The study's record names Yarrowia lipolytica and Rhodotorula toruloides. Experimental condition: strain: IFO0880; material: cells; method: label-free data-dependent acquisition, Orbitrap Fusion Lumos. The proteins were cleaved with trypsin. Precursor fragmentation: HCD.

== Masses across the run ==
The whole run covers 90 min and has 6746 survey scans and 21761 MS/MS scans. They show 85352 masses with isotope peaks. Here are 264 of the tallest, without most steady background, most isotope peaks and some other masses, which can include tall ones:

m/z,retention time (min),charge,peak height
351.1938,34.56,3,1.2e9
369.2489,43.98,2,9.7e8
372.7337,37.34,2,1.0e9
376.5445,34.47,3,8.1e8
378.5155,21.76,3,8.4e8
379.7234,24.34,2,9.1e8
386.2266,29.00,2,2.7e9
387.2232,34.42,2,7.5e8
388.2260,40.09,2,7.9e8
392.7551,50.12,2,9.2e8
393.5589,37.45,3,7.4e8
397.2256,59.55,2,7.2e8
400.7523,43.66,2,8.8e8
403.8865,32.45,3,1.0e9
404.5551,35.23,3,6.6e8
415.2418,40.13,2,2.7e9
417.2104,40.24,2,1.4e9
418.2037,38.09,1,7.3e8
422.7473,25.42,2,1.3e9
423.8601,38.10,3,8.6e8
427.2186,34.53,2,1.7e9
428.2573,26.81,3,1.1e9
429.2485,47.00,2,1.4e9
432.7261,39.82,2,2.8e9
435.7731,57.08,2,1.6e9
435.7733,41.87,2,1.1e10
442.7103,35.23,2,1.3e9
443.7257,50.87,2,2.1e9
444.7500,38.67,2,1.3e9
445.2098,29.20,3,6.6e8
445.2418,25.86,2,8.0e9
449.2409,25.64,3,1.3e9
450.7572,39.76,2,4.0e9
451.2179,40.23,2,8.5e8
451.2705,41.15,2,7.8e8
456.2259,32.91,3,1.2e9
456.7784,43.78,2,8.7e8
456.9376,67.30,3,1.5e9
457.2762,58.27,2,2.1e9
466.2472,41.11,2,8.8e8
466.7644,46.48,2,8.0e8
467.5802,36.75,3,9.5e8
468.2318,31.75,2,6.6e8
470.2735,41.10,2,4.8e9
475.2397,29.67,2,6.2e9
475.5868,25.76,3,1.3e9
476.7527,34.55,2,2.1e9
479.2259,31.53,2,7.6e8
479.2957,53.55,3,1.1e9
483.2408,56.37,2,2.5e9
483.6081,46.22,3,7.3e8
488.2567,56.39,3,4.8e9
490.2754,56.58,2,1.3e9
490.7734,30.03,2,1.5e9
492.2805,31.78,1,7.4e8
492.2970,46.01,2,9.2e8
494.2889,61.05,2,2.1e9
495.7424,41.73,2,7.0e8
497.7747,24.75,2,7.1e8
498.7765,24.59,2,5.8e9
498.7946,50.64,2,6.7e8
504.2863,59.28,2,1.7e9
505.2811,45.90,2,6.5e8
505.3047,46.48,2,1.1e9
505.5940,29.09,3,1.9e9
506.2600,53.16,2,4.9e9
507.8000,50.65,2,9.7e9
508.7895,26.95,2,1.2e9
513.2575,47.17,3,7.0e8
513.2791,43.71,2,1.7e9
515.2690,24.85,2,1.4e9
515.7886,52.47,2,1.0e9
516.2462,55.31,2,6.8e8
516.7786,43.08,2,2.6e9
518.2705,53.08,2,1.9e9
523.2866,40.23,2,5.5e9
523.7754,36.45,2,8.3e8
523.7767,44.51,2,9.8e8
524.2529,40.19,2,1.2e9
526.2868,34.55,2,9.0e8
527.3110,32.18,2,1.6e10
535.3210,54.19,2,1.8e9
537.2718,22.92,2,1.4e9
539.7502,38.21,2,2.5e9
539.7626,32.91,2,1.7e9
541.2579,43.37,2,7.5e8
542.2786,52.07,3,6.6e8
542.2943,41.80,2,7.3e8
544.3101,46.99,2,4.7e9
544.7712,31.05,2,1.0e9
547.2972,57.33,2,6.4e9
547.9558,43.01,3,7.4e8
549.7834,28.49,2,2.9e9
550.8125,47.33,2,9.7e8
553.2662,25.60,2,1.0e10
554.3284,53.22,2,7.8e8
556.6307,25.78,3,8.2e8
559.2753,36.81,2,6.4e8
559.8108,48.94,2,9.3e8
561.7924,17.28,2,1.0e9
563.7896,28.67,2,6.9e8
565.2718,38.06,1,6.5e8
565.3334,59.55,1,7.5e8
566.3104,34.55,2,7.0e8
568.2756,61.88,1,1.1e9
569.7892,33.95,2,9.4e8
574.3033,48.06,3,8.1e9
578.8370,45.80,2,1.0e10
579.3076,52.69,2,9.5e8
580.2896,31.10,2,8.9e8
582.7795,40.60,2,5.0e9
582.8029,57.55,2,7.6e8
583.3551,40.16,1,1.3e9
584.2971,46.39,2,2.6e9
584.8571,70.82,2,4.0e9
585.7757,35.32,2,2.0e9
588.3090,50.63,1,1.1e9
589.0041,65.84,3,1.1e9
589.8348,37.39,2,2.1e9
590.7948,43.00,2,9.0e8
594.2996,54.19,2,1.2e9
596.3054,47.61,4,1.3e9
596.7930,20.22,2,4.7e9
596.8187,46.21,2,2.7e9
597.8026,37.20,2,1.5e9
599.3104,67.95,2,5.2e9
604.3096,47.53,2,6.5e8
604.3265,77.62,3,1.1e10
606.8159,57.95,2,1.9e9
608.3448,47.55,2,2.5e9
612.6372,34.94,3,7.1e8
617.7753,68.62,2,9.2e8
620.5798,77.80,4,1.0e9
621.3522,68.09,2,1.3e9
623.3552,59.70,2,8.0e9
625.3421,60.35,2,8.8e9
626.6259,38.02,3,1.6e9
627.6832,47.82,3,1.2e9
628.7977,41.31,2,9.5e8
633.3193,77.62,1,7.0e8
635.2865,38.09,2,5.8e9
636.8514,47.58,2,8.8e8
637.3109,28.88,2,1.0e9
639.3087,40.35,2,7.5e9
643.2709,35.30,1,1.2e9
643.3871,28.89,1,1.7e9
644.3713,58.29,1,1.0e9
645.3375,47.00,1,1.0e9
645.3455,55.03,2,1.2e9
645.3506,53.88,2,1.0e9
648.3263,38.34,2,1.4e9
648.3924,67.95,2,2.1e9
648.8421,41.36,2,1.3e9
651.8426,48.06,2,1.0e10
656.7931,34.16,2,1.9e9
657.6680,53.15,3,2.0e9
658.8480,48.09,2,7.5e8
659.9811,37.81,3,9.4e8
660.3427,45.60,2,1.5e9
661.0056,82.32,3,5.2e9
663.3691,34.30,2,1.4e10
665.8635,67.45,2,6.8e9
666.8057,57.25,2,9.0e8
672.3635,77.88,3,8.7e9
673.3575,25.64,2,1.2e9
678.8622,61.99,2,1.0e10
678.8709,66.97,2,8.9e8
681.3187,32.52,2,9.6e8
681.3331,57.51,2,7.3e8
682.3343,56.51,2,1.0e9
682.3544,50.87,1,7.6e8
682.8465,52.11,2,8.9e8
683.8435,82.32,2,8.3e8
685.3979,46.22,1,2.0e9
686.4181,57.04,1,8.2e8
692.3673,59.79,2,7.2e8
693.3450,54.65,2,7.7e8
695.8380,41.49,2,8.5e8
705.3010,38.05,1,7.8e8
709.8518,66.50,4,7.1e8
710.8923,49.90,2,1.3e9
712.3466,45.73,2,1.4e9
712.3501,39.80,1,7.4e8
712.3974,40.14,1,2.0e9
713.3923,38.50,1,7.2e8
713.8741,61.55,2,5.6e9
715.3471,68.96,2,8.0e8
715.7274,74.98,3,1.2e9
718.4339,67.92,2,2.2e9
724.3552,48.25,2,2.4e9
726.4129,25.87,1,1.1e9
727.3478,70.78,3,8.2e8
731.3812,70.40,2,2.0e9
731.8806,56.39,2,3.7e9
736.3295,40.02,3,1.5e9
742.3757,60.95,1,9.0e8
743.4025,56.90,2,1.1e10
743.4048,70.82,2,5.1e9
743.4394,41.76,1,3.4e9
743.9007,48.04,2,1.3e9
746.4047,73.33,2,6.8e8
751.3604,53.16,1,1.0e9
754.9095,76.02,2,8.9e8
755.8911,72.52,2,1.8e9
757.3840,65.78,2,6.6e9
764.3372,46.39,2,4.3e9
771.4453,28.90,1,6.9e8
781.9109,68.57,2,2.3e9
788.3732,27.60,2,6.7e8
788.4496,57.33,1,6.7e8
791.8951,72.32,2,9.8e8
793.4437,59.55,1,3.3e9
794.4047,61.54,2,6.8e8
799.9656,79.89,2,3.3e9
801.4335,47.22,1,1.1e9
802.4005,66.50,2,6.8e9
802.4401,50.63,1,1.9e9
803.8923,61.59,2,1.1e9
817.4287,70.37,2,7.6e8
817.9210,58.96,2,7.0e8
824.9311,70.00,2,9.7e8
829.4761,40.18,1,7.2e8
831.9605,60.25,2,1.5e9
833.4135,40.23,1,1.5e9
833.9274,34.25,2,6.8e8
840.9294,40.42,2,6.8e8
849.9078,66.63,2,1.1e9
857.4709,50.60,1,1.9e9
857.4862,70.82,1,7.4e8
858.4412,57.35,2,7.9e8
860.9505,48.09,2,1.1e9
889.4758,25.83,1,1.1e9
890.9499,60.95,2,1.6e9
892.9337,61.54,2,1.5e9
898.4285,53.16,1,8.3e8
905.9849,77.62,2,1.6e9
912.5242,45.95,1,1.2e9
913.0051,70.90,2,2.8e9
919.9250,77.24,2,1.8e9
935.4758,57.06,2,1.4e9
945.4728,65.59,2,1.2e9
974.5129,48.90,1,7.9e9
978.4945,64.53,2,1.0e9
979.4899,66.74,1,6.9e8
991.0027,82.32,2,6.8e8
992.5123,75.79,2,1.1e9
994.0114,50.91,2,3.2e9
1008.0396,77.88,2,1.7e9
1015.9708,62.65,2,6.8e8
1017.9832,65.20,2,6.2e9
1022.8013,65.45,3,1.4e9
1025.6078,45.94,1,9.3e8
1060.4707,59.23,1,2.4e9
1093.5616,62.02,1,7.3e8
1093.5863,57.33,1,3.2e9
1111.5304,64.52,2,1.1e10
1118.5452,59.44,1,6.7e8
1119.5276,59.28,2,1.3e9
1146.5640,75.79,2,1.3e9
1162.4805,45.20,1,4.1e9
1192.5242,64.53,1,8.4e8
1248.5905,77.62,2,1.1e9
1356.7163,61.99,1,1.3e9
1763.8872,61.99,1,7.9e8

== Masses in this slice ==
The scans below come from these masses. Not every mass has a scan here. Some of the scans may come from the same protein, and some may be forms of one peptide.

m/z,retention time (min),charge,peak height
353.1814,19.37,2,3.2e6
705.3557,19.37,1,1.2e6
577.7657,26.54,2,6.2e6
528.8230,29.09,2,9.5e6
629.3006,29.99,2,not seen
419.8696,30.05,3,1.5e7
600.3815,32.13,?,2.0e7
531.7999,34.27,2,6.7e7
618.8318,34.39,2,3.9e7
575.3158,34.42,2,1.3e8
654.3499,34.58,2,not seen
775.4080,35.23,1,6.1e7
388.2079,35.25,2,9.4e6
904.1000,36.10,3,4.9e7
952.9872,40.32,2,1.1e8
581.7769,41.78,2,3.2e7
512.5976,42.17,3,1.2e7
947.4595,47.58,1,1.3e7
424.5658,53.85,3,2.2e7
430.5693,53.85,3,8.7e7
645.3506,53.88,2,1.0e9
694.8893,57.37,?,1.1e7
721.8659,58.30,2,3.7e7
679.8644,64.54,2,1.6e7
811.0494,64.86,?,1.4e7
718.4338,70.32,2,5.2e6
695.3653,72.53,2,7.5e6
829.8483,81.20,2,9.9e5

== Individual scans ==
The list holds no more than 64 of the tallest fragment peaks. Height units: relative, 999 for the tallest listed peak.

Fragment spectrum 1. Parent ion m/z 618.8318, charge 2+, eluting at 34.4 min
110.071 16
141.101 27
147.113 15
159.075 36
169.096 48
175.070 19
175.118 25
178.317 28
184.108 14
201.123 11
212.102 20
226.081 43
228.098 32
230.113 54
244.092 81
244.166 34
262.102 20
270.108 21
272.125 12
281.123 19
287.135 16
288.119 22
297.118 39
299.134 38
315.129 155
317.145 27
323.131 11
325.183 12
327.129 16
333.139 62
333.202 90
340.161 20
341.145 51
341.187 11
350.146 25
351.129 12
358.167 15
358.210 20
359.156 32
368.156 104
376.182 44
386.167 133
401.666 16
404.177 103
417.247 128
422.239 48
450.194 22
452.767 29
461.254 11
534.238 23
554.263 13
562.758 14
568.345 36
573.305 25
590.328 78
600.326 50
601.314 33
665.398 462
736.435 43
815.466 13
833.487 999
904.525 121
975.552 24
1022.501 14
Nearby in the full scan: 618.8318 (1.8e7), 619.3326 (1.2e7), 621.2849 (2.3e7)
Annotation: 147.113 y(1), 244.166 y(2), 358.210 y(3), 568.345 y(5), 665.398 y(6), 333.202 y(6)++, 736.435 y(7), 833.487 y(8), 417.247 y(8)++, 904.525 y(9), 452.767 y(9)++, 175.070 b(2), 262.102 b(3), 333.139 b(4), 404.177 b(5), 244.092 b(3)-H2O, 315.129 b(4)-H2O, 386.167 b(5)-H2O, 376.182 a(5), 141.101 internal AP-CO, 159.075 internal SA, 169.096 internal AP, 184.108 internal NP-CO, 212.102 internal NP, 230.113 internal SAA, 317.145 internal SSAA, 422.239 internal PPLN, 590.328 internal PAPPLN
ID: SSSAAPAPPLNPK (prob. 0.99)
From: 60S ribosomal protein l7 l12 (Rt10032_c09g3988, A0A511KHW7)

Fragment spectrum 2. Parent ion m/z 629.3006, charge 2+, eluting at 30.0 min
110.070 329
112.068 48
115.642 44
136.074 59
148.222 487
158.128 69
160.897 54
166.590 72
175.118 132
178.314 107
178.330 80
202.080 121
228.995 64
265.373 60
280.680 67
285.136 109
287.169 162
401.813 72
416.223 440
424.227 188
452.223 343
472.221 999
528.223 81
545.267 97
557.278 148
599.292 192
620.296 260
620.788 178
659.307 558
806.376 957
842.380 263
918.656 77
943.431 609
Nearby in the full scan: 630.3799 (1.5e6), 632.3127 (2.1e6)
Annotation: 175.118 y(1), 416.223 y(4), 545.267 y(5), 659.307 y(6), 806.376 y(7), 943.431 y(8), 472.221 y(8)++, 557.278 y(10)++, 202.080 b(3), 452.223 b(5), 599.292 b(6), 842.380 b(8), 424.227 a(5), 620.296 p-H2O++, 620.788 p-NH3++, 285.136 internal HF, 110.070 immonium H
ID: SGGIHFNEPSGR (prob. 0.99)
From: NADH dehydrogenase [ubiquinone] 1 beta subcomplex subunit 11, mitochondrial (RHTO0S_04e09780g, A0A061AWL8)

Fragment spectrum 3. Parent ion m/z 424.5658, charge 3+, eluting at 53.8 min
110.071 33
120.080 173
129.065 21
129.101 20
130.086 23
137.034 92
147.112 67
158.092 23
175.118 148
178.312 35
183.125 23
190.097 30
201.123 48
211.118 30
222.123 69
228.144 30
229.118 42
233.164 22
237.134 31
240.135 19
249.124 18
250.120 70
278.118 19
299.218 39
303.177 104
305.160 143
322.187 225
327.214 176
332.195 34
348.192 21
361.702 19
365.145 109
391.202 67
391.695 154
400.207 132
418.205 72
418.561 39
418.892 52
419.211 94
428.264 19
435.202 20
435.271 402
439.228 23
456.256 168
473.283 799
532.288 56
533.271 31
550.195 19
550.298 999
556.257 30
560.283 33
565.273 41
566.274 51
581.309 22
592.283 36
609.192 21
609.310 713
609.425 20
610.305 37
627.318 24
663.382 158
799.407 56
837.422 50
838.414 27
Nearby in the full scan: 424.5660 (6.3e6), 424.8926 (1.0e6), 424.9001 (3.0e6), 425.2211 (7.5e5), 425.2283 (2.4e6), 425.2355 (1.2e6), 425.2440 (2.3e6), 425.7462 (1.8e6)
Annotation: none
ID: no peptide assigned

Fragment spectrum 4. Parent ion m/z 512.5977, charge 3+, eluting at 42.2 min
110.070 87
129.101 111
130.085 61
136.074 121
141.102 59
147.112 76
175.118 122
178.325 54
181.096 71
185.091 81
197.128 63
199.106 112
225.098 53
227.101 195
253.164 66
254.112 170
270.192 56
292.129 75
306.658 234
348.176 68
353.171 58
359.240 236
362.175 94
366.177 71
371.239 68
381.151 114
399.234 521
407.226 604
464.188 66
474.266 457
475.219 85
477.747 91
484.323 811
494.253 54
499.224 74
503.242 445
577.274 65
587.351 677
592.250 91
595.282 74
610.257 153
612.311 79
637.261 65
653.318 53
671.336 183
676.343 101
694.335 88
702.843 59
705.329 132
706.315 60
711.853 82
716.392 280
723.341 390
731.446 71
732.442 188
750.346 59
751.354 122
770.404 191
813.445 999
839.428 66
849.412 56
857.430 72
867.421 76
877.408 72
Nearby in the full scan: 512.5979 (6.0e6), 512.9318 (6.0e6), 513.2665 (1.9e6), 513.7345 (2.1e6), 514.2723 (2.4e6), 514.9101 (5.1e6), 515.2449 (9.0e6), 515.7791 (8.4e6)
Annotation: 175.118 y(1), 359.240 y(3), 474.266 y(4), 587.351 y(5), 716.392 y(6), 813.445 y(7), 407.226 y(7)++, 711.853 y(12)++, 366.177 b(3), 595.282 b(5), 723.341 b(6), 362.175 b(6)++, 475.219 b(8)++, 702.843 y(12)-H2O++, 577.274 b(5)-H2O, 705.329 b(6)-H2O, 706.315 b(6)-NH3, 353.171 b(6)-H2O++, 199.106 internal PE-CO, 227.101 internal PE, 381.151 internal DHQ, 110.070 immonium H
ID: IDHQTQPELDLAR (prob. 0.99)
From: Spindle pole body protein (AAT19DRAFT_14361, A0A2T0ABF9)

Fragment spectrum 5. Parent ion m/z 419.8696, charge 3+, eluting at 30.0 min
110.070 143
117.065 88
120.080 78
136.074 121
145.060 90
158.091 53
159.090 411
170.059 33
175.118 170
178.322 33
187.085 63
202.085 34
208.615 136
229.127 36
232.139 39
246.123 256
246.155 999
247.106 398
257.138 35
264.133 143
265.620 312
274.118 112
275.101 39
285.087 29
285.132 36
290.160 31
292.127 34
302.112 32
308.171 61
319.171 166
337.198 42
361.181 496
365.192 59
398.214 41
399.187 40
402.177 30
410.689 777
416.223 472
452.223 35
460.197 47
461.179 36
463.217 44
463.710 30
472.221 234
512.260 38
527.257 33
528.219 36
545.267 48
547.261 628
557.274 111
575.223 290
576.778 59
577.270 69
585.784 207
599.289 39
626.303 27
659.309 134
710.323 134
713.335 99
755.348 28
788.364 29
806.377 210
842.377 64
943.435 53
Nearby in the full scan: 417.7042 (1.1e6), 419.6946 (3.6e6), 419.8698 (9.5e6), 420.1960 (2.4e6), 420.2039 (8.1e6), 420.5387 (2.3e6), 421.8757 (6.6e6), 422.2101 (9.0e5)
The same neutral mass as scan 2, in a different charge state and at about the same time. Shared peaks include that scan's y(1), y(4), y(5), y(6), y(7), y(8), y(8)++ and y(10)++.
Annotation: 175.118 y(1), 232.139 y(2), 319.171 y(3), 416.223 y(4), 208.615 y(4)++, 545.267 y(5), 659.309 y(6), 806.377 y(7), 943.435 y(8), 472.221 y(8)++, 557.274 y(10)++, 585.784 y(11)++, 145.060 b(2), 202.085 b(3), 452.223 b(5), 599.289 b(6), 713.335 b(7), 842.377 b(8), 158.091 y(1)-NH3, 398.214 y(4)-H2O, 527.257 y(5)-H2O, 264.133 y(5)-H2O++, 788.364 y(7)-H2O, 463.217 y(8)-H2O++, 463.710 y(8)-NH3++, 576.778 y(11)-H2O++, 577.270 y(11)-NH3++, 117.065 a(2), 308.171 internal GIH, 365.192 internal GGIH, 512.260 internal IHFN, 528.219 internal HFNE, 110.070 immonium H, 120.080 immonium F
ID: SGGIHFNEPSGR (prob. 0.99)
From: NADH dehydrogenase [ubiquinone] 1 beta subcomplex subunit 11, mitochondrial (RHTO0S_04e09780g, A0A061AWL8)

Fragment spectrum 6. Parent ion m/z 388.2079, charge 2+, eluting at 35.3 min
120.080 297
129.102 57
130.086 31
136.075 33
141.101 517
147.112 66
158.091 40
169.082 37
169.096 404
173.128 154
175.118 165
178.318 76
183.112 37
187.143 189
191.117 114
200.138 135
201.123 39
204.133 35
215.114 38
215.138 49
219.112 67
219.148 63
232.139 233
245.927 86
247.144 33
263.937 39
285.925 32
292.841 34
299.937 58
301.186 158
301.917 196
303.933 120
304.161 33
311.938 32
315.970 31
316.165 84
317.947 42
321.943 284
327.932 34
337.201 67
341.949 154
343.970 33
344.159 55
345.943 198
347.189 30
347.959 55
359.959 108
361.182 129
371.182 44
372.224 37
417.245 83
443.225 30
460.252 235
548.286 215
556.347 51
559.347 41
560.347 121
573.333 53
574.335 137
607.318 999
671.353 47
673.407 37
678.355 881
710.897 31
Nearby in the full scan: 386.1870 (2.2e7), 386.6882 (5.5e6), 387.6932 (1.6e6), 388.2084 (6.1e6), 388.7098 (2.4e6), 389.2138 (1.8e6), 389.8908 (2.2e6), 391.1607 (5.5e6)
Annotation: 175.118 y(1), 232.139 y(2), 361.182 y(3), 460.252 y(4), 607.318 y(5), 304.161 y(5)++, 678.355 y(6), 169.096 b(2), 316.165 b(3), 158.091 y(1)-NH3, 215.114 y(2)-NH3, 344.159 y(3)-NH3, 443.225 y(4)-NH3, 141.101 a(2), 191.117 internal AF-CO, 219.112 internal AF, 219.148 internal FV-CO, 247.144 internal FV, 120.080 immonium F
ID: PAFVEGR (prob. 0.99)
From: Pyruvate carboxylase (FGENESH: predicted gene_9.320, A0A0K3CJJ9)

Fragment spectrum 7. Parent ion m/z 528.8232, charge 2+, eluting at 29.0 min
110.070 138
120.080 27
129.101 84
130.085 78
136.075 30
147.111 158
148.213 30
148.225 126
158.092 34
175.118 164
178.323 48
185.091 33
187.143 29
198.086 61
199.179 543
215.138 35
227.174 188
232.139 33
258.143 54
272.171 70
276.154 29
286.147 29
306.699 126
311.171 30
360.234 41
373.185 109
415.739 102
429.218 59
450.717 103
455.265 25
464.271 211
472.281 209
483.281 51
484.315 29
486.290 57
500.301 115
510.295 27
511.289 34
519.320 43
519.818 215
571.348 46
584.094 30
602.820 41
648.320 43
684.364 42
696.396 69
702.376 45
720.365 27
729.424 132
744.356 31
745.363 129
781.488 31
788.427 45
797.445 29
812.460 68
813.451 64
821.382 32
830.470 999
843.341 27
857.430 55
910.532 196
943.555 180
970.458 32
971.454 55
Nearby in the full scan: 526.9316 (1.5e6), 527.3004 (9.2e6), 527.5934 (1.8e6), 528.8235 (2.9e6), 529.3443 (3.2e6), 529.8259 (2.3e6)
Annotation: 147.111 y(1), 276.154 y(2), 486.290 y(4), 729.424 y(6), 830.470 y(7), 415.739 y(7)++, 943.555 y(8), 472.281 y(8)++, 227.174 b(2), 571.348 b(5), 781.488 b(7), 910.532 b(8), 129.101 y(1)-H2O, 130.085 y(1)-NH3, 258.143 y(2)-H2O, 812.460 y(7)-H2O, 813.451 y(7)-NH3, 199.179 a(2), 519.818 p-H2O++, 187.143 internal LT-CO, 215.138 internal LT
ID: LLTSRPLEK (prob. 0.99)
From: Mitogen-activated protein kinase (AAT19DRAFT_10580, A0A061BG05)

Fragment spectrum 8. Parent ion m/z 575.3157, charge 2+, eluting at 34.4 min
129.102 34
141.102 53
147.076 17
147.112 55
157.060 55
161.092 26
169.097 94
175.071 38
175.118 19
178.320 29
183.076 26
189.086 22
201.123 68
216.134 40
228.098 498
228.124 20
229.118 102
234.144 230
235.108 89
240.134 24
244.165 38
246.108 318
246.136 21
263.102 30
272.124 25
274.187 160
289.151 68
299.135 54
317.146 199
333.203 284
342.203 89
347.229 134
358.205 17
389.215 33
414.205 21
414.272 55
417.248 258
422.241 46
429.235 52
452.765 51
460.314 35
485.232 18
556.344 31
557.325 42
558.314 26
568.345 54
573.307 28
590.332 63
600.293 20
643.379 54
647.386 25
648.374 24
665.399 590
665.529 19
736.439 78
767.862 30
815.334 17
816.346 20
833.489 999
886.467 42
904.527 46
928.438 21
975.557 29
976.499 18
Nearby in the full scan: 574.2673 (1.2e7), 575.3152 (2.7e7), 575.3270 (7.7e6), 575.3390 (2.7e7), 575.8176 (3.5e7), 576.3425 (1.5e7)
Relative to scan 1, this peptide measures about 87.03 Da lighter. The two peak together, so the shorter may have broken off the longer in the ion source. Recurring here: scan 1's y(5), y(6), y(6)++, y(7), y(8), y(8)++, y(9) and y(9)++. Shifted by that mass: scan 1's b(4) to 246.108 (b(3) here), b(5) to 317.146 (b(4) here).
Annotation: 147.112 y(1), 244.165 y(2), 358.205 y(3), 568.345 y(5), 665.399 y(6), 333.203 y(6)++, 736.439 y(7), 833.489 y(8), 417.248 y(8)++, 904.527 y(9), 452.765 y(9)++, 975.557 y(10), 175.071 b(2), 246.108 b(3), 317.146 b(4), 485.232 b(6), 129.102 y(1)-H2O, 648.374 y(6)-NH3, 157.060 b(2)-H2O, 228.098 b(3)-H2O, 299.135 b(4)-H2O, 147.076 a(2), 289.151 a(4), 141.102 internal AP-CO, 169.097 internal AP, 240.134 internal AAP, 422.241 internal PPLN, 590.332 internal PAPPLN
ID: SSAAPAPPLNPK (prob. 0.99)
From: 60S ribosomal protein l7 l12 (Rt10032_c09g3988, A0A511KHW7)

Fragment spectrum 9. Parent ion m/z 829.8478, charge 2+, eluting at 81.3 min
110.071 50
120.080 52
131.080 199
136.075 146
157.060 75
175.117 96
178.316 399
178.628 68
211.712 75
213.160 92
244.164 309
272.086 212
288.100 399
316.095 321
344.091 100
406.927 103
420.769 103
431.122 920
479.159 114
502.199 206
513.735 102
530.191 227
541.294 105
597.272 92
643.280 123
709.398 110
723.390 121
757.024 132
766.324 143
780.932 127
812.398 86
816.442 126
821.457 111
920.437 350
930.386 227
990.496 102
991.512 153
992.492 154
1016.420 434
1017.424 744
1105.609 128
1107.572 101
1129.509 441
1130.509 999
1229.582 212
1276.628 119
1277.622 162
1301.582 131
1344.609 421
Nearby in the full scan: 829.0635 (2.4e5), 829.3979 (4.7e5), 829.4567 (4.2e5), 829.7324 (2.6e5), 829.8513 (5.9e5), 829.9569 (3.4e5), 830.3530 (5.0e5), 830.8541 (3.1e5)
Annotation: 244.164 y(2), 766.324 y(5), 1016.420 y(7), 1129.509 y(8), 316.095 b(2), 431.122 b(3), 530.191 b(4), 643.280 b(5), 288.100 a(2), 502.199 a(4), 479.159 internal SYC[Nethylmaleimide], 136.075 immonium Y
ID: SC[Nethylmaleimide]DVLSYC[Nethylmaleimide]MYPK (prob. 0.99)
From: Pyruvate carboxylase (FGENESH: predicted gene_9.320, A0A0K3CJJ9)

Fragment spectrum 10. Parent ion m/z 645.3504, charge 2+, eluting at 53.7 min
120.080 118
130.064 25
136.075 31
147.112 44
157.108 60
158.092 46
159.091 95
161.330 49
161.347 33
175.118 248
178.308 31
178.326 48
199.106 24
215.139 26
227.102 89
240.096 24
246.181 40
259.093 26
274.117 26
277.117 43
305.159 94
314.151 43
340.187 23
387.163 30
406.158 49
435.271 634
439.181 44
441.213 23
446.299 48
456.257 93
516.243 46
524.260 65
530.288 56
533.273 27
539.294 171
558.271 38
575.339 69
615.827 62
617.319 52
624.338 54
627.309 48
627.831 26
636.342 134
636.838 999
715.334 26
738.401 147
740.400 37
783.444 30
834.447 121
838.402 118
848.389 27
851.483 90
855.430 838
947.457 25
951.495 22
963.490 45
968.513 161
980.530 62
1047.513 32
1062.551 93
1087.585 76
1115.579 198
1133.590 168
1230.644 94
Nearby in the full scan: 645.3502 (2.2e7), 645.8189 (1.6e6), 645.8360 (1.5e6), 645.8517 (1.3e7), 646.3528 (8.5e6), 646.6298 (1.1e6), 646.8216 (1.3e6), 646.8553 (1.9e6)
Annotation: 175.118 y(1), 435.271 y(3), 834.447 y(7), 963.490 y(8), 1062.551 y(9), 1133.590 y(10), 456.257 b(4), 627.309 b(6), 740.400 b(7), 855.430 b(8), 968.513 b(9), 1115.579 b(10), 157.108 y(1)-H2O, 158.092 y(1)-NH3, 305.159 y(2)-NH3, 533.273 y(4)-NH3, 838.402 b(8)-NH3, 951.495 b(9)-NH3, 1087.585 a(10), 636.342 p-H2O++, 636.838 p-NH3++, 120.080 immonium F
ID: RAVENGLDIFR (prob. 0.99)
From: Pyruvate carboxylase (FGENESH: predicted gene_9.320, A0A0K3CJJ9)

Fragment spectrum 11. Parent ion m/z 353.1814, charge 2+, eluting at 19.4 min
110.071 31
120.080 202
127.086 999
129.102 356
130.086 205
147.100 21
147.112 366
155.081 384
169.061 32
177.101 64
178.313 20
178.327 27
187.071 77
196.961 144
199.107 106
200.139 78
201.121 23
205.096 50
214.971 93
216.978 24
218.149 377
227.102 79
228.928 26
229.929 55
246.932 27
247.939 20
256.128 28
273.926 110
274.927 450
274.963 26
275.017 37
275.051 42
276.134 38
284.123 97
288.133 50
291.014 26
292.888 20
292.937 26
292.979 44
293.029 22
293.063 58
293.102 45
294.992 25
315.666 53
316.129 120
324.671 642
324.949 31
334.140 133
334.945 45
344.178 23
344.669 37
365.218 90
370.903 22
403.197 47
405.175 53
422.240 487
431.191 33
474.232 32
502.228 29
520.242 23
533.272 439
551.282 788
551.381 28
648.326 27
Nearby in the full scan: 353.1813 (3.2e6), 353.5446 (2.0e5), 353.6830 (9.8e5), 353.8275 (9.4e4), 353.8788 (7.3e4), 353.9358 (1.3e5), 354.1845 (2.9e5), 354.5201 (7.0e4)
Annotation: 147.112 y(1), 218.149 y(2), 365.218 y(3), 422.240 y(4), 551.282 y(5), 324.671 y(6)++, 155.081 b(2), 284.123 b(3), 129.102 y(1)-H2O, 130.086 y(1)-NH3, 200.139 y(2)-H2O, 201.121 y(2)-NH3, 533.272 y(5)-H2O, 315.666 y(6)-H2O++, 127.086 a(2), 256.128 a(3), 344.178 p-H2O++, 344.669 p-NH3++, 169.061 internal EG-H2O, 177.101 internal GF-CO, 187.071 internal EG, 199.107 internal PE-CO, 205.096 internal GF, 227.102 internal PE, 276.134 internal GFA, 316.129 internal EGF-H2O, 334.140 internal EGF, 405.175 internal EGFA, 431.191 internal PEGF, 502.228 internal PEGFA, 120.080 immonium F
ID: GPEGFAK (prob. 0.99)
From: Pyruvate carboxylase (FGENESH: predicted gene_9.320, A0A0K3CJJ9)

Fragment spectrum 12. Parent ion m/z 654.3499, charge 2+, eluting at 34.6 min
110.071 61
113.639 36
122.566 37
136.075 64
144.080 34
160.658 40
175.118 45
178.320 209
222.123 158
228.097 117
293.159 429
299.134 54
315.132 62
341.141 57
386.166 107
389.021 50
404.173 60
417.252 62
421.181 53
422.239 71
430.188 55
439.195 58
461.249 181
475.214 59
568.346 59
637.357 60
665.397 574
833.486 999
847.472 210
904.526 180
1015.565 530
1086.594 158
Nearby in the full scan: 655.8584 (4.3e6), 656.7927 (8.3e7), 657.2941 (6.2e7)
Against scan 1, the neutral mass is about 71.04 Da heavier. Recurring here: that scan's y(5), y(6), y(8), y(8)++ and y(9). Shifted by that mass: that scan's b(4) to 404.173 (b(5) here), b(5) to 475.214 (b(6) here).
Annotation: 568.346 y(5), 665.397 y(6), 833.486 y(8), 417.252 y(8)++, 904.526 y(9), 404.173 b(5), 475.214 b(6), 228.097 b(3)-H2O, 315.132 b(4)-H2O, 386.166 b(5)-H2O, 422.239 internal PPLN
ID: ASSSAAPAPPLNPK (prob. 0.90)
From: 60S ribosomal protein l7 l12 (Rt10032_c09g3988, A0A511KHW7)

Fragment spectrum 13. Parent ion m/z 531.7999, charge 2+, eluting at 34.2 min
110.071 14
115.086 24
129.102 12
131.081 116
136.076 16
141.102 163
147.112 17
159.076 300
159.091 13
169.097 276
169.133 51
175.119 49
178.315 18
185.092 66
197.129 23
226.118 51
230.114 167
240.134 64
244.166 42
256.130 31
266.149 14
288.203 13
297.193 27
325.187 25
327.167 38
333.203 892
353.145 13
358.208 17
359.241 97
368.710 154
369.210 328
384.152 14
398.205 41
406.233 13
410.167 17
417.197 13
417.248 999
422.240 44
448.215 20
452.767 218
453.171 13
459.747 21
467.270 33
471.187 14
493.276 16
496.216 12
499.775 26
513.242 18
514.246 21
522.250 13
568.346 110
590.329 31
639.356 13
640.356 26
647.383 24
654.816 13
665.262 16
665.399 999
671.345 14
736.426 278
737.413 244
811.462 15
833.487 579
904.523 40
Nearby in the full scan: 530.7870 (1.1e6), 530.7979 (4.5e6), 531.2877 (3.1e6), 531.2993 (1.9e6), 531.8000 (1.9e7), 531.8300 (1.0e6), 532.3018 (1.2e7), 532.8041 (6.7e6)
Compared with scan 8, this peptide measures about 87.03 Da lighter. The peaks in common include scan 8's y(3), y(5), y(6), y(6)++, y(8), y(8)++, y(9) and y(9)++. Moved by the same mass: that scan's b(3) to 159.076 (b(2) here), b(4) to 230.114 (b(3) here), b(6) to 398.205 (b(5) here).
Annotation: 147.112 y(1), 244.166 y(2), 358.208 y(3), 568.346 y(5), 665.399 y(6), 333.203 y(6)++, 833.487 y(8), 417.248 y(8)++, 904.523 y(9), 452.767 y(9)++, 159.076 b(2), 230.114 b(3), 327.167 b(4), 398.205 b(5), 129.102 y(1)-H2O, 131.081 a(2), 141.102 internal AP-CO, 169.097 internal AP, 240.134 internal AAP, 266.149 internal PAP, 325.187 internal PLN, 422.240 internal PPLN, 590.329 internal PAPPLN
ID: SAAPAPPLNPK (prob. 0.99)
From: 60S ribosomal protein l7 l12 (Rt10032_c09g3988, A0A511KHW7)

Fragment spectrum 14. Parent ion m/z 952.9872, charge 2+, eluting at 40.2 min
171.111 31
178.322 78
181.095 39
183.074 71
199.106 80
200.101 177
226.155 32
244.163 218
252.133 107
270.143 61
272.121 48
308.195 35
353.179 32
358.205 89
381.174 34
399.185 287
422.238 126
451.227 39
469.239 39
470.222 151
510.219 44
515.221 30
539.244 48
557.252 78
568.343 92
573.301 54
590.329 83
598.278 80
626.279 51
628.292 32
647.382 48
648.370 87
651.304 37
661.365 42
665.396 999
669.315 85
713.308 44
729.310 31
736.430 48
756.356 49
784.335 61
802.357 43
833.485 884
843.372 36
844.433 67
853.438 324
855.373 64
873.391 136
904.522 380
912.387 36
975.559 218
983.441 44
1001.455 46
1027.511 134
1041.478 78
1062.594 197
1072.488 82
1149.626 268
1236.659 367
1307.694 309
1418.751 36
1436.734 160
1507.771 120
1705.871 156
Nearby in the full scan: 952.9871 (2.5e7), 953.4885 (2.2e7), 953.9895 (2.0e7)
Compared with scan 12, the neutral mass is about 597.27 Da heavier. The peaks in common include that scan's y(5), y(6), y(8) and y(9). Shifted by that mass: scan 12's b(5) to 1001.455 (b(11) here), b(6) to 1072.488 (b(12) here).
Annotation: 244.163 y(2), 358.205 y(3), 568.343 y(5), 665.396 y(6), 736.430 y(7), 833.485 y(8), 904.522 y(9), 975.559 y(10), 1062.594 y(11), 1149.626 y(12), 1236.659 y(13), 1307.694 y(14), 1436.734 y(15), 1507.771 y(16), 1705.871 y(18), 853.438 y(18)++, 200.101 b(2), 469.239 b(5), 598.278 b(6), 669.315 b(7), 756.356 b(8), 843.372 b(9), 1001.455 b(11), 1072.488 b(12), 226.155 y(2)-H2O, 648.370 y(6)-NH3, 844.433 y(18)-H2O++, 183.074 b(2)-NH3, 381.174 b(4)-NH3, 451.227 b(5)-H2O, 651.304 b(7)-H2O, 983.441 b(11)-H2O, 171.111 internal PT-CO, 181.095 internal PT-H2O, 199.106 internal PT, 252.133 internal PTA-H2O, 270.143 internal PTA, 308.195 internal PPL, 399.185 internal PTAE, 422.238 internal PPLN, 470.222 internal PTAEA, 557.252 internal PTAEAS, 590.329 internal PAPPLN
ID: AQPTAEASSSAAPAPPLNPK (prob. 0.99)
From: 60S ribosomal protein l7 l12 (Rt10032_c09g3988, A0A511KHW7)

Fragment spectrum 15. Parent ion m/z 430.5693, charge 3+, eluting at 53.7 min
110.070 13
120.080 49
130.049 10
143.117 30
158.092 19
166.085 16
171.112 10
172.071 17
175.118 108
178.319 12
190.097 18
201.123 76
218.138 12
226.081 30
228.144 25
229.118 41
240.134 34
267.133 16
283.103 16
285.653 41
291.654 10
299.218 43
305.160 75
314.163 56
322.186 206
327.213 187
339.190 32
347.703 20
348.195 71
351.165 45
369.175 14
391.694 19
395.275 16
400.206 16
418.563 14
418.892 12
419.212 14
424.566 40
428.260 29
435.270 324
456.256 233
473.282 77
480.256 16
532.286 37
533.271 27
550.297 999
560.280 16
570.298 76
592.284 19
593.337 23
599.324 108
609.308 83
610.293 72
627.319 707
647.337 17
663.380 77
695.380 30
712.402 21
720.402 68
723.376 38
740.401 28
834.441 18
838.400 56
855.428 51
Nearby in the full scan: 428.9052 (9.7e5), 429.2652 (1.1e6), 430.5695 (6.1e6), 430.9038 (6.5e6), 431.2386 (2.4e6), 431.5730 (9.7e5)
The same neutral mass as scan 10, at another charge and at about the same time. The peaks in common include scan 10's b(4), b(6), b(7), b(8), y(1), y(3) and y(7).
Annotation: 175.118 y(1), 322.186 y(2), 435.270 y(3), 218.138 y(3)++, 550.297 y(4), 663.380 y(5), 720.402 y(6), 834.441 y(7), 228.144 b(2), 327.213 b(3), 456.256 b(4), 570.298 b(5), 285.653 b(5)++, 627.319 b(6), 314.163 b(6)++, 740.401 b(7), 855.428 b(8), 158.092 y(1)-NH3, 305.160 y(2)-NH3, 532.286 y(4)-H2O, 533.271 y(4)-NH3, 609.308 b(6)-H2O, 610.293 b(6)-NH3, 723.376 b(7)-NH3, 838.400 b(8)-NH3, 419.212 b(8)-H2O++, 299.218 a(3), 428.260 a(4), 599.324 a(6), 424.566 p-H2O+++, 143.117 internal AV-CO, 171.112 internal AV, 172.071 internal NG, 201.123 internal VE-CO, 229.118 internal VE, 120.080 immonium F
ID: RAVENGLDIFR (prob. 0.99)
From: Pyruvate carboxylase (FGENESH: predicted gene_9.320, A0A0K3CJJ9)

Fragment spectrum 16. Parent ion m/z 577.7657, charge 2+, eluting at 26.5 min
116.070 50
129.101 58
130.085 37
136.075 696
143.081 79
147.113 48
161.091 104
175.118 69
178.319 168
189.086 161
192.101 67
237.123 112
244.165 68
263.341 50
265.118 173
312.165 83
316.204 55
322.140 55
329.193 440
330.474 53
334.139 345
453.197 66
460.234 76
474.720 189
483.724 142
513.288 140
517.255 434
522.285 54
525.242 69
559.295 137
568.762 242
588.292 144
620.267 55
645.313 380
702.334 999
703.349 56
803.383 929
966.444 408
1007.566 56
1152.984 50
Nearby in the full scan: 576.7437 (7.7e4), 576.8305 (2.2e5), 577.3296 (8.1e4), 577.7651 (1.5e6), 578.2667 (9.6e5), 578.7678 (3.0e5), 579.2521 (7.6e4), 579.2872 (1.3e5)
Annotation: 175.118 y(1), 329.193 y(3), 460.234 y(4), 517.255 y(5), 588.292 y(6), 645.313 y(7), 702.334 y(8), 803.383 y(9), 966.444 y(10), 483.724 y(10)++, 189.086 b(2), 453.197 b(4), 312.165 y(3)-NH3, 474.720 y(10)-H2O++, 525.242 y(11)-H2O++, 334.139 b(3)-H2O, 620.267 b(7)-H2O, 161.091 a(2), 568.762 p-H2O++, 237.123 internal TY-CO, 265.118 internal TY, 322.140 internal YTG, 136.075 immonium Y
ID: STYTGGAGMPGR (prob. 0.99)
From: BY PROTMAP: gi|472585677|gb|EMS23228.1| MFS transporter [Rhodosporidium toruloides NP11] (FGENESH: predicted gene_14.160, A0A0K3CM60)

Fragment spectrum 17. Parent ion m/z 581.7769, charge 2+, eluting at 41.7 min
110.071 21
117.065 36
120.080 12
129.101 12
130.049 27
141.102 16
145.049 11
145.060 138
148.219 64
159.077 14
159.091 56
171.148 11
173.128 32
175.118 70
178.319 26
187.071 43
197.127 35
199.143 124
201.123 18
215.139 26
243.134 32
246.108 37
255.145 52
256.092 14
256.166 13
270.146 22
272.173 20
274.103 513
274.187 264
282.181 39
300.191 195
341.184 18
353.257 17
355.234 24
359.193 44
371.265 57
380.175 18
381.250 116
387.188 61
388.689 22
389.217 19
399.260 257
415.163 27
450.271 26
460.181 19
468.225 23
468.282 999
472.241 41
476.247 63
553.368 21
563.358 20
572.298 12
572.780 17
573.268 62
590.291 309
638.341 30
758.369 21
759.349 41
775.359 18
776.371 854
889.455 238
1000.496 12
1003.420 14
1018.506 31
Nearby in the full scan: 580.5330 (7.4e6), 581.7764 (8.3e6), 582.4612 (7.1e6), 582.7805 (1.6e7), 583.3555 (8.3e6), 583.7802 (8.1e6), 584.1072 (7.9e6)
Annotation: 175.118 y(1), 274.187 y(2), 389.217 y(3), 476.247 y(4), 590.291 y(5), 776.371 y(6), 388.689 y(6)++, 889.455 y(7), 1018.506 y(8), 145.060 b(2), 274.103 b(3), 387.188 b(4), 573.268 b(5), 759.349 y(6)-NH3, 380.175 y(6)-NH3++, 1000.496 y(8)-H2O, 256.092 b(3)-H2O, 117.065 a(2), 246.108 a(3), 359.193 a(4), 572.780 p-H2O++, 159.077 internal GE-CO, 187.071 internal GE, 215.139 internal EI-CO, 243.134 internal EI, 159.091 immonium W
ID: SGEIWNSDVR (prob. 0.99)
From: WD40-repeat-containing domain protein (FGENESH: predicted gene_12.160, A0A0K3CKE5)

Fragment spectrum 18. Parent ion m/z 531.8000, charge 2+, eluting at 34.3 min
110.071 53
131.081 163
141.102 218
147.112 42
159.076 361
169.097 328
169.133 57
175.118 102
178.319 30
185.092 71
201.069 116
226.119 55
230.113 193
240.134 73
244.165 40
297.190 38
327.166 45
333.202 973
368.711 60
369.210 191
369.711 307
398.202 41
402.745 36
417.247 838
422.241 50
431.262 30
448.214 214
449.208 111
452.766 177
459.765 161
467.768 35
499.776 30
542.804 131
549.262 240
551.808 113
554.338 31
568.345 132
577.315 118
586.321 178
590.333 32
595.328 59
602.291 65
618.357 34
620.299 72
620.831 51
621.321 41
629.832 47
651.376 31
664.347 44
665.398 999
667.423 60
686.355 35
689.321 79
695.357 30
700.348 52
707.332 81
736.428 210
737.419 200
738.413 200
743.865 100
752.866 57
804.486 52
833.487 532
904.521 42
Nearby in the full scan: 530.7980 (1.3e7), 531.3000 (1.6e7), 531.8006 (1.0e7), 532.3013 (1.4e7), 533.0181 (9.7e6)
Same precursor as scan 13 and at about the same time. Recurring here: that scan's y(2), y(5), y(6), y(6)++, y(8), y(8)++, y(9) and y(9)++.
Annotation: 147.112 y(1), 244.165 y(2), 568.345 y(5), 665.398 y(6), 333.202 y(6)++, 736.428 y(7), 833.487 y(8), 417.247 y(8)++, 904.521 y(9), 452.766 y(9)++, 159.076 b(2), 230.113 b(3), 327.166 b(4), 398.202 b(5), 131.081 a(2), 141.102 internal AP-CO, 169.097 internal AP, 240.134 internal AAP, 422.241 internal PPLN, 590.333 internal PAPPLN
ID: SAAPAPPLNPK (prob. 0.99)
From: 60S ribosomal protein l7 l12 (Rt10032_c09g3988, A0A511KHW7)

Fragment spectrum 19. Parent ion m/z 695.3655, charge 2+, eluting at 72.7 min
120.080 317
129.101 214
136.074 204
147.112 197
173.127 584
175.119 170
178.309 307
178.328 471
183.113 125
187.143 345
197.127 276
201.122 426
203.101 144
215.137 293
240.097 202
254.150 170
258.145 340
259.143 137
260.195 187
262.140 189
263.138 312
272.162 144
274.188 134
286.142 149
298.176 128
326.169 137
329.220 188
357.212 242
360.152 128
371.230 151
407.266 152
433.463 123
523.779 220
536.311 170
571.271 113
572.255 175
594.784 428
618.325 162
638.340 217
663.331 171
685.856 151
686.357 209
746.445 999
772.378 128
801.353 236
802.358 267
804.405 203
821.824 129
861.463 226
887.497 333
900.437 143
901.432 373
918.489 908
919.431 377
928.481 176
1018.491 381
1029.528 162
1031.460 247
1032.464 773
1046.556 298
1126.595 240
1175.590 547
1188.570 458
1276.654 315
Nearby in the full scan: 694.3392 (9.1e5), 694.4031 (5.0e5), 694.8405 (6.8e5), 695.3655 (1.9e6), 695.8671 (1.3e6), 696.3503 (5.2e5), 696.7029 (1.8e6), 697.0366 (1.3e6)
Annotation: 147.112 y(1), 260.195 y(2), 407.266 y(3), 536.311 y(4), 746.445 y(6), 861.463 y(7), 918.489 y(8), 1046.556 y(9), 523.779 y(9)++, 1175.590 y(10), 1276.654 y(11), 215.137 b(2), 129.101 y(1)-H2O, 1029.528 y(9)-NH3, 197.127 b(2)-H2O, 326.169 b(3)-H2O, 187.143 a(2), 686.357 p-H2O++, 120.080 immonium F
ID: ITEQGDPLEFLK (prob. 0.99)
From: Spindle pole body protein (AAT19DRAFT_14361, A0A2T0ABF9)
Likely interfering peptide: SLGVMVMVHGDDK (2+), giving 201.122 b(2), 258.145 b(3), 262.140 y(2), 357.212 b(4), 801.353 y(7), 1031.460 y(9)

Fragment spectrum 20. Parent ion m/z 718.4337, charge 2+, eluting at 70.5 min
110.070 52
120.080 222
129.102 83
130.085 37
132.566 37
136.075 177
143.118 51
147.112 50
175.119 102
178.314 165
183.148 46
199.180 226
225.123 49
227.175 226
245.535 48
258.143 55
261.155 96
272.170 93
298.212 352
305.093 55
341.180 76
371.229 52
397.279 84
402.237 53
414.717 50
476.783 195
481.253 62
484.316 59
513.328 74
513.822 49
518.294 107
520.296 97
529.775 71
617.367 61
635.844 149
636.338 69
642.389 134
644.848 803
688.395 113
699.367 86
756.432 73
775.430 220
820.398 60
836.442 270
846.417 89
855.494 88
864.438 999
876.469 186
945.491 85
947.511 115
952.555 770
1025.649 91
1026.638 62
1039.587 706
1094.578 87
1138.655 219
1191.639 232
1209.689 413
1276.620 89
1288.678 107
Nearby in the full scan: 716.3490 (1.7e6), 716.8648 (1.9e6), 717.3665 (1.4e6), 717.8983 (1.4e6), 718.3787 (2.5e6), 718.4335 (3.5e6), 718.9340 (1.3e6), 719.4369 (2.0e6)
Annotation: 175.119 y(1), 642.389 y(6), 756.432 y(7), 855.494 y(8), 952.555 y(9), 476.783 y(9)++, 1039.587 y(10), 520.296 y(10)++, 1138.655 y(11), 1209.689 y(12), 227.175 b(2), 298.212 b(3), 397.279 b(4), 484.316 b(5), 199.180 a(2), 258.143 internal AVS, 371.229 internal IAVS
ID: LIAVSPVNPVTGIR (prob. 0.99)
From: Pyruvate carboxylase (FGENESH: predicted gene_9.320, A0A0K3CJJ9)

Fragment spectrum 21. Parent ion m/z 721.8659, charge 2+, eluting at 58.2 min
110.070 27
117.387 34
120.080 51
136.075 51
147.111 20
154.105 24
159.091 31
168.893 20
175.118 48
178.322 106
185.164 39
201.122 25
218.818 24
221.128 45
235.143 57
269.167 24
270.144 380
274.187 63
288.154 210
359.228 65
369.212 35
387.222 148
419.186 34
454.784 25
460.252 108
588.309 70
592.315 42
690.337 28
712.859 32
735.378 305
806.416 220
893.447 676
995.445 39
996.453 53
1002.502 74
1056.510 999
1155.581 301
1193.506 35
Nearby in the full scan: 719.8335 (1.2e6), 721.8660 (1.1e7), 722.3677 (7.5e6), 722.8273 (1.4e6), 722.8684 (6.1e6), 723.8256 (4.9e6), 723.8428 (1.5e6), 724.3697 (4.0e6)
Annotation: 175.118 y(1), 274.187 y(2), 460.252 y(4), 588.309 y(5), 735.378 y(6), 806.416 y(7), 893.447 y(8), 1056.510 y(9), 1155.581 y(10), 288.154 b(3), 387.222 b(4), 270.144 b(3)-H2O, 369.212 b(4)-H2O, 690.337 b(7)-H2O, 359.228 a(4), 712.859 p-H2O++, 201.122 internal SI, 120.080 immonium F, 136.075 immonium Y
ID: SSIVYSAFQGEVR (prob. 0.99)
From: Spindle pole body protein (AAT19DRAFT_14361, A0A2T0ABF9)

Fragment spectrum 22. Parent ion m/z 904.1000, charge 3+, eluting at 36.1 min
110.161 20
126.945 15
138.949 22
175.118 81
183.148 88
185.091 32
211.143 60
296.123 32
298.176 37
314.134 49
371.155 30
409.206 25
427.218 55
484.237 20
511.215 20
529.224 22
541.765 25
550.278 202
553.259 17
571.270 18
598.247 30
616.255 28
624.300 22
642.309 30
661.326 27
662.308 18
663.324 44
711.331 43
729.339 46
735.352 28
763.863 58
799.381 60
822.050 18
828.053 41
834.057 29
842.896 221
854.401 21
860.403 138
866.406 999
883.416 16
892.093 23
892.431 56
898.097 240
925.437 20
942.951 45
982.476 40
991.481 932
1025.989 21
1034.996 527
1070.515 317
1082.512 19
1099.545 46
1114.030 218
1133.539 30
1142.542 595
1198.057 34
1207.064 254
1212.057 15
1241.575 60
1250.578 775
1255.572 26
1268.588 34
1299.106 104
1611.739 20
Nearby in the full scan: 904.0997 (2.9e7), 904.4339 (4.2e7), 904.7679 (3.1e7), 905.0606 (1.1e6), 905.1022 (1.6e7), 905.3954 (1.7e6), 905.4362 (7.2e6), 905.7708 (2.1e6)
Annotation: 175.118 y(1), 662.308 y(6), 1099.545 y(10), 550.278 y(10)++, 663.324 y(12)++, 735.352 y(14)++, 763.863 y(15)++, 799.381 y(16)++, 842.896 y(17)++, 892.431 y(18)++, 942.951 y(19)++, 991.481 y(20)++, 1034.996 y(21)++, 1070.515 y(22)++, 1114.030 y(23)++, 1142.542 y(24)++, 1207.064 y(25)++, 1250.578 y(26)++, 834.057 y(26)+++, 1299.106 y(27)++, 866.406 y(27)+++, 211.143 b(2), 298.176 b(3), 427.218 b(4), 484.237 b(5), 571.270 b(6), 642.309 b(7), 729.339 b(8), 1611.739 b(18), 1268.588 b(27)++, 1082.512 y(10)-NH3, 541.765 y(10)-NH3++, 982.476 y(20)-H2O++, 1025.989 y(21)-H2O++, 1133.539 y(24)-H2O++, 1198.057 y(25)-H2O++, 1241.575 y(26)-H2O++, 409.206 b(4)-H2O, 553.259 b(6)-H2O, 624.300 b(7)-H2O, 711.331 b(8)-H2O, 183.148 a(2), 898.097 p-H2O+++, 185.091 internal PS, 296.123 internal PSE-H2O, 314.134 internal PSE, 371.155 internal PSEG, 529.224 internal PSEGSA
ID: LPSEGSASPTVSAGGSPEPPSRPSSTDR (prob. 0.99)
From: Uncharacterized protein (AAT19DRAFT_8494, A0A2T0AHF2)

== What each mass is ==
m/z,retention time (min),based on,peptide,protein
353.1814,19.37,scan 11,GPEGFAK,Pyruvate carboxylase (A0A0K3CJJ9)
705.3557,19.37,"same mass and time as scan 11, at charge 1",GPEGFAK,Pyruvate carboxylase (A0A0K3CJJ9)
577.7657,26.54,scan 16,STYTGGAGMPGR,BY PROTMAP: gi|472585677|gb|EMS23228.1| MFS transporter [Rhodosporidium toruloides NP11] (A0A0K3CM60)
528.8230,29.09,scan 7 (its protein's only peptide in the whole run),LLTSRPLEK,Mitogen-activated protein kinase (A0A061BG05) (rests on one peptide)
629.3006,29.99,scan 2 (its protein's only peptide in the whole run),SGGIHFNEPSGR,"NADH dehydrogenase [ubiquinone] 1 beta subcomplex subunit 11, mitochondrial (A0A061AWL8) (rests on one peptide)"
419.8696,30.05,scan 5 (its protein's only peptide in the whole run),SGGIHFNEPSGR,"NADH dehydrogenase [ubiquinone] 1 beta subcomplex subunit 11, mitochondrial (A0A061AWL8) (rests on one peptide)"
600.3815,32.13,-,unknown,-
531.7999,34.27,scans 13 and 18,SAAPAPPLNPK,60S ribosomal protein l7 l12 (A0A511KHW7)
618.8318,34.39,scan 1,SSSAAPAPPLNPK,60S ribosomal protein l7 l12 (A0A511KHW7)
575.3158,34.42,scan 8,SSAAPAPPLNPK,60S ribosomal protein l7 l12 (A0A511KHW7)
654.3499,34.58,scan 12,ASSSAAPAPPLNPK,60S ribosomal protein l7 l12 (A0A511KHW7)
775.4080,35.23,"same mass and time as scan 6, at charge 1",PAFVEGR,Pyruvate carboxylase (A0A0K3CJJ9)
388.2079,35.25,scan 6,PAFVEGR,Pyruvate carboxylase (A0A0K3CJJ9)
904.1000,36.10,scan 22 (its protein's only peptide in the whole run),LPSEGSASPTVSAGGSPEPPSRPSSTDR,Uncharacterized protein (A0A2T0AHF2) (rests on one peptide)
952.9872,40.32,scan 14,AQPTAEASSSAAPAPPLNPK,60S ribosomal protein l7 l12 (A0A511KHW7)
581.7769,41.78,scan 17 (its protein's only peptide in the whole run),SGEIWNSDVR,WD40-repeat-containing domain protein (A0A0K3CKE5) (rests on one peptide)
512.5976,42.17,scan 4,IDHQTQPELDLAR,Spindle pole body protein (A0A2T0ABF9)
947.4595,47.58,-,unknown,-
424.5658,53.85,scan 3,unknown,-
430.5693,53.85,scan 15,RAVENGLDIFR,Pyruvate carboxylase (A0A0K3CJJ9)
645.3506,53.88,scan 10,RAVENGLDIFR,Pyruvate carboxylase (A0A0K3CJJ9)
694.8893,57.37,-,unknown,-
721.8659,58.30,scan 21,SSIVYSAFQGEVR,Spindle pole body protein (A0A2T0ABF9)
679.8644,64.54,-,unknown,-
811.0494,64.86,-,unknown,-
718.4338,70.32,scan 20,LIAVSPVNPVTGIR,Pyruvate carboxylase (A0A0K3CJJ9)
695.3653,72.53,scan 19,ITEQGDPLEFLK,Spindle pole body protein (A0A2T0ABF9)
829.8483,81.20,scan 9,SC[Nethylmaleimide]DVLSYC[Nethylmaleimide]MYPK,Pyruvate carboxylase (A0A0K3CJJ9)

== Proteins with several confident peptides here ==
- Scans 1, 8, 12, 13, 14 and 18: 5 peptides of 60S ribosomal protein l7 l12 (Rt10032_c09g3988, A0A511KHW7). These scans cover residues 37-56 of its 188 residues.
- Scans 4, 19 and 21: 3 peptides of Spindle pole body protein (AAT19DRAFT_14361, A0A2T0ABF9). These scans cover residues 321-333, 426-437 and 455-467 of its 717 residues.
- Scans 6, 9, 10, 11, 15 and 20: 5 peptides of Pyruvate carboxylase (FGENESH: predicted gene_9.320, A0A0K3CJJ9). These scans cover residues 469-475, 560-566, 676-686, 1014-1025 and 1072-1085 of its 1190 residues.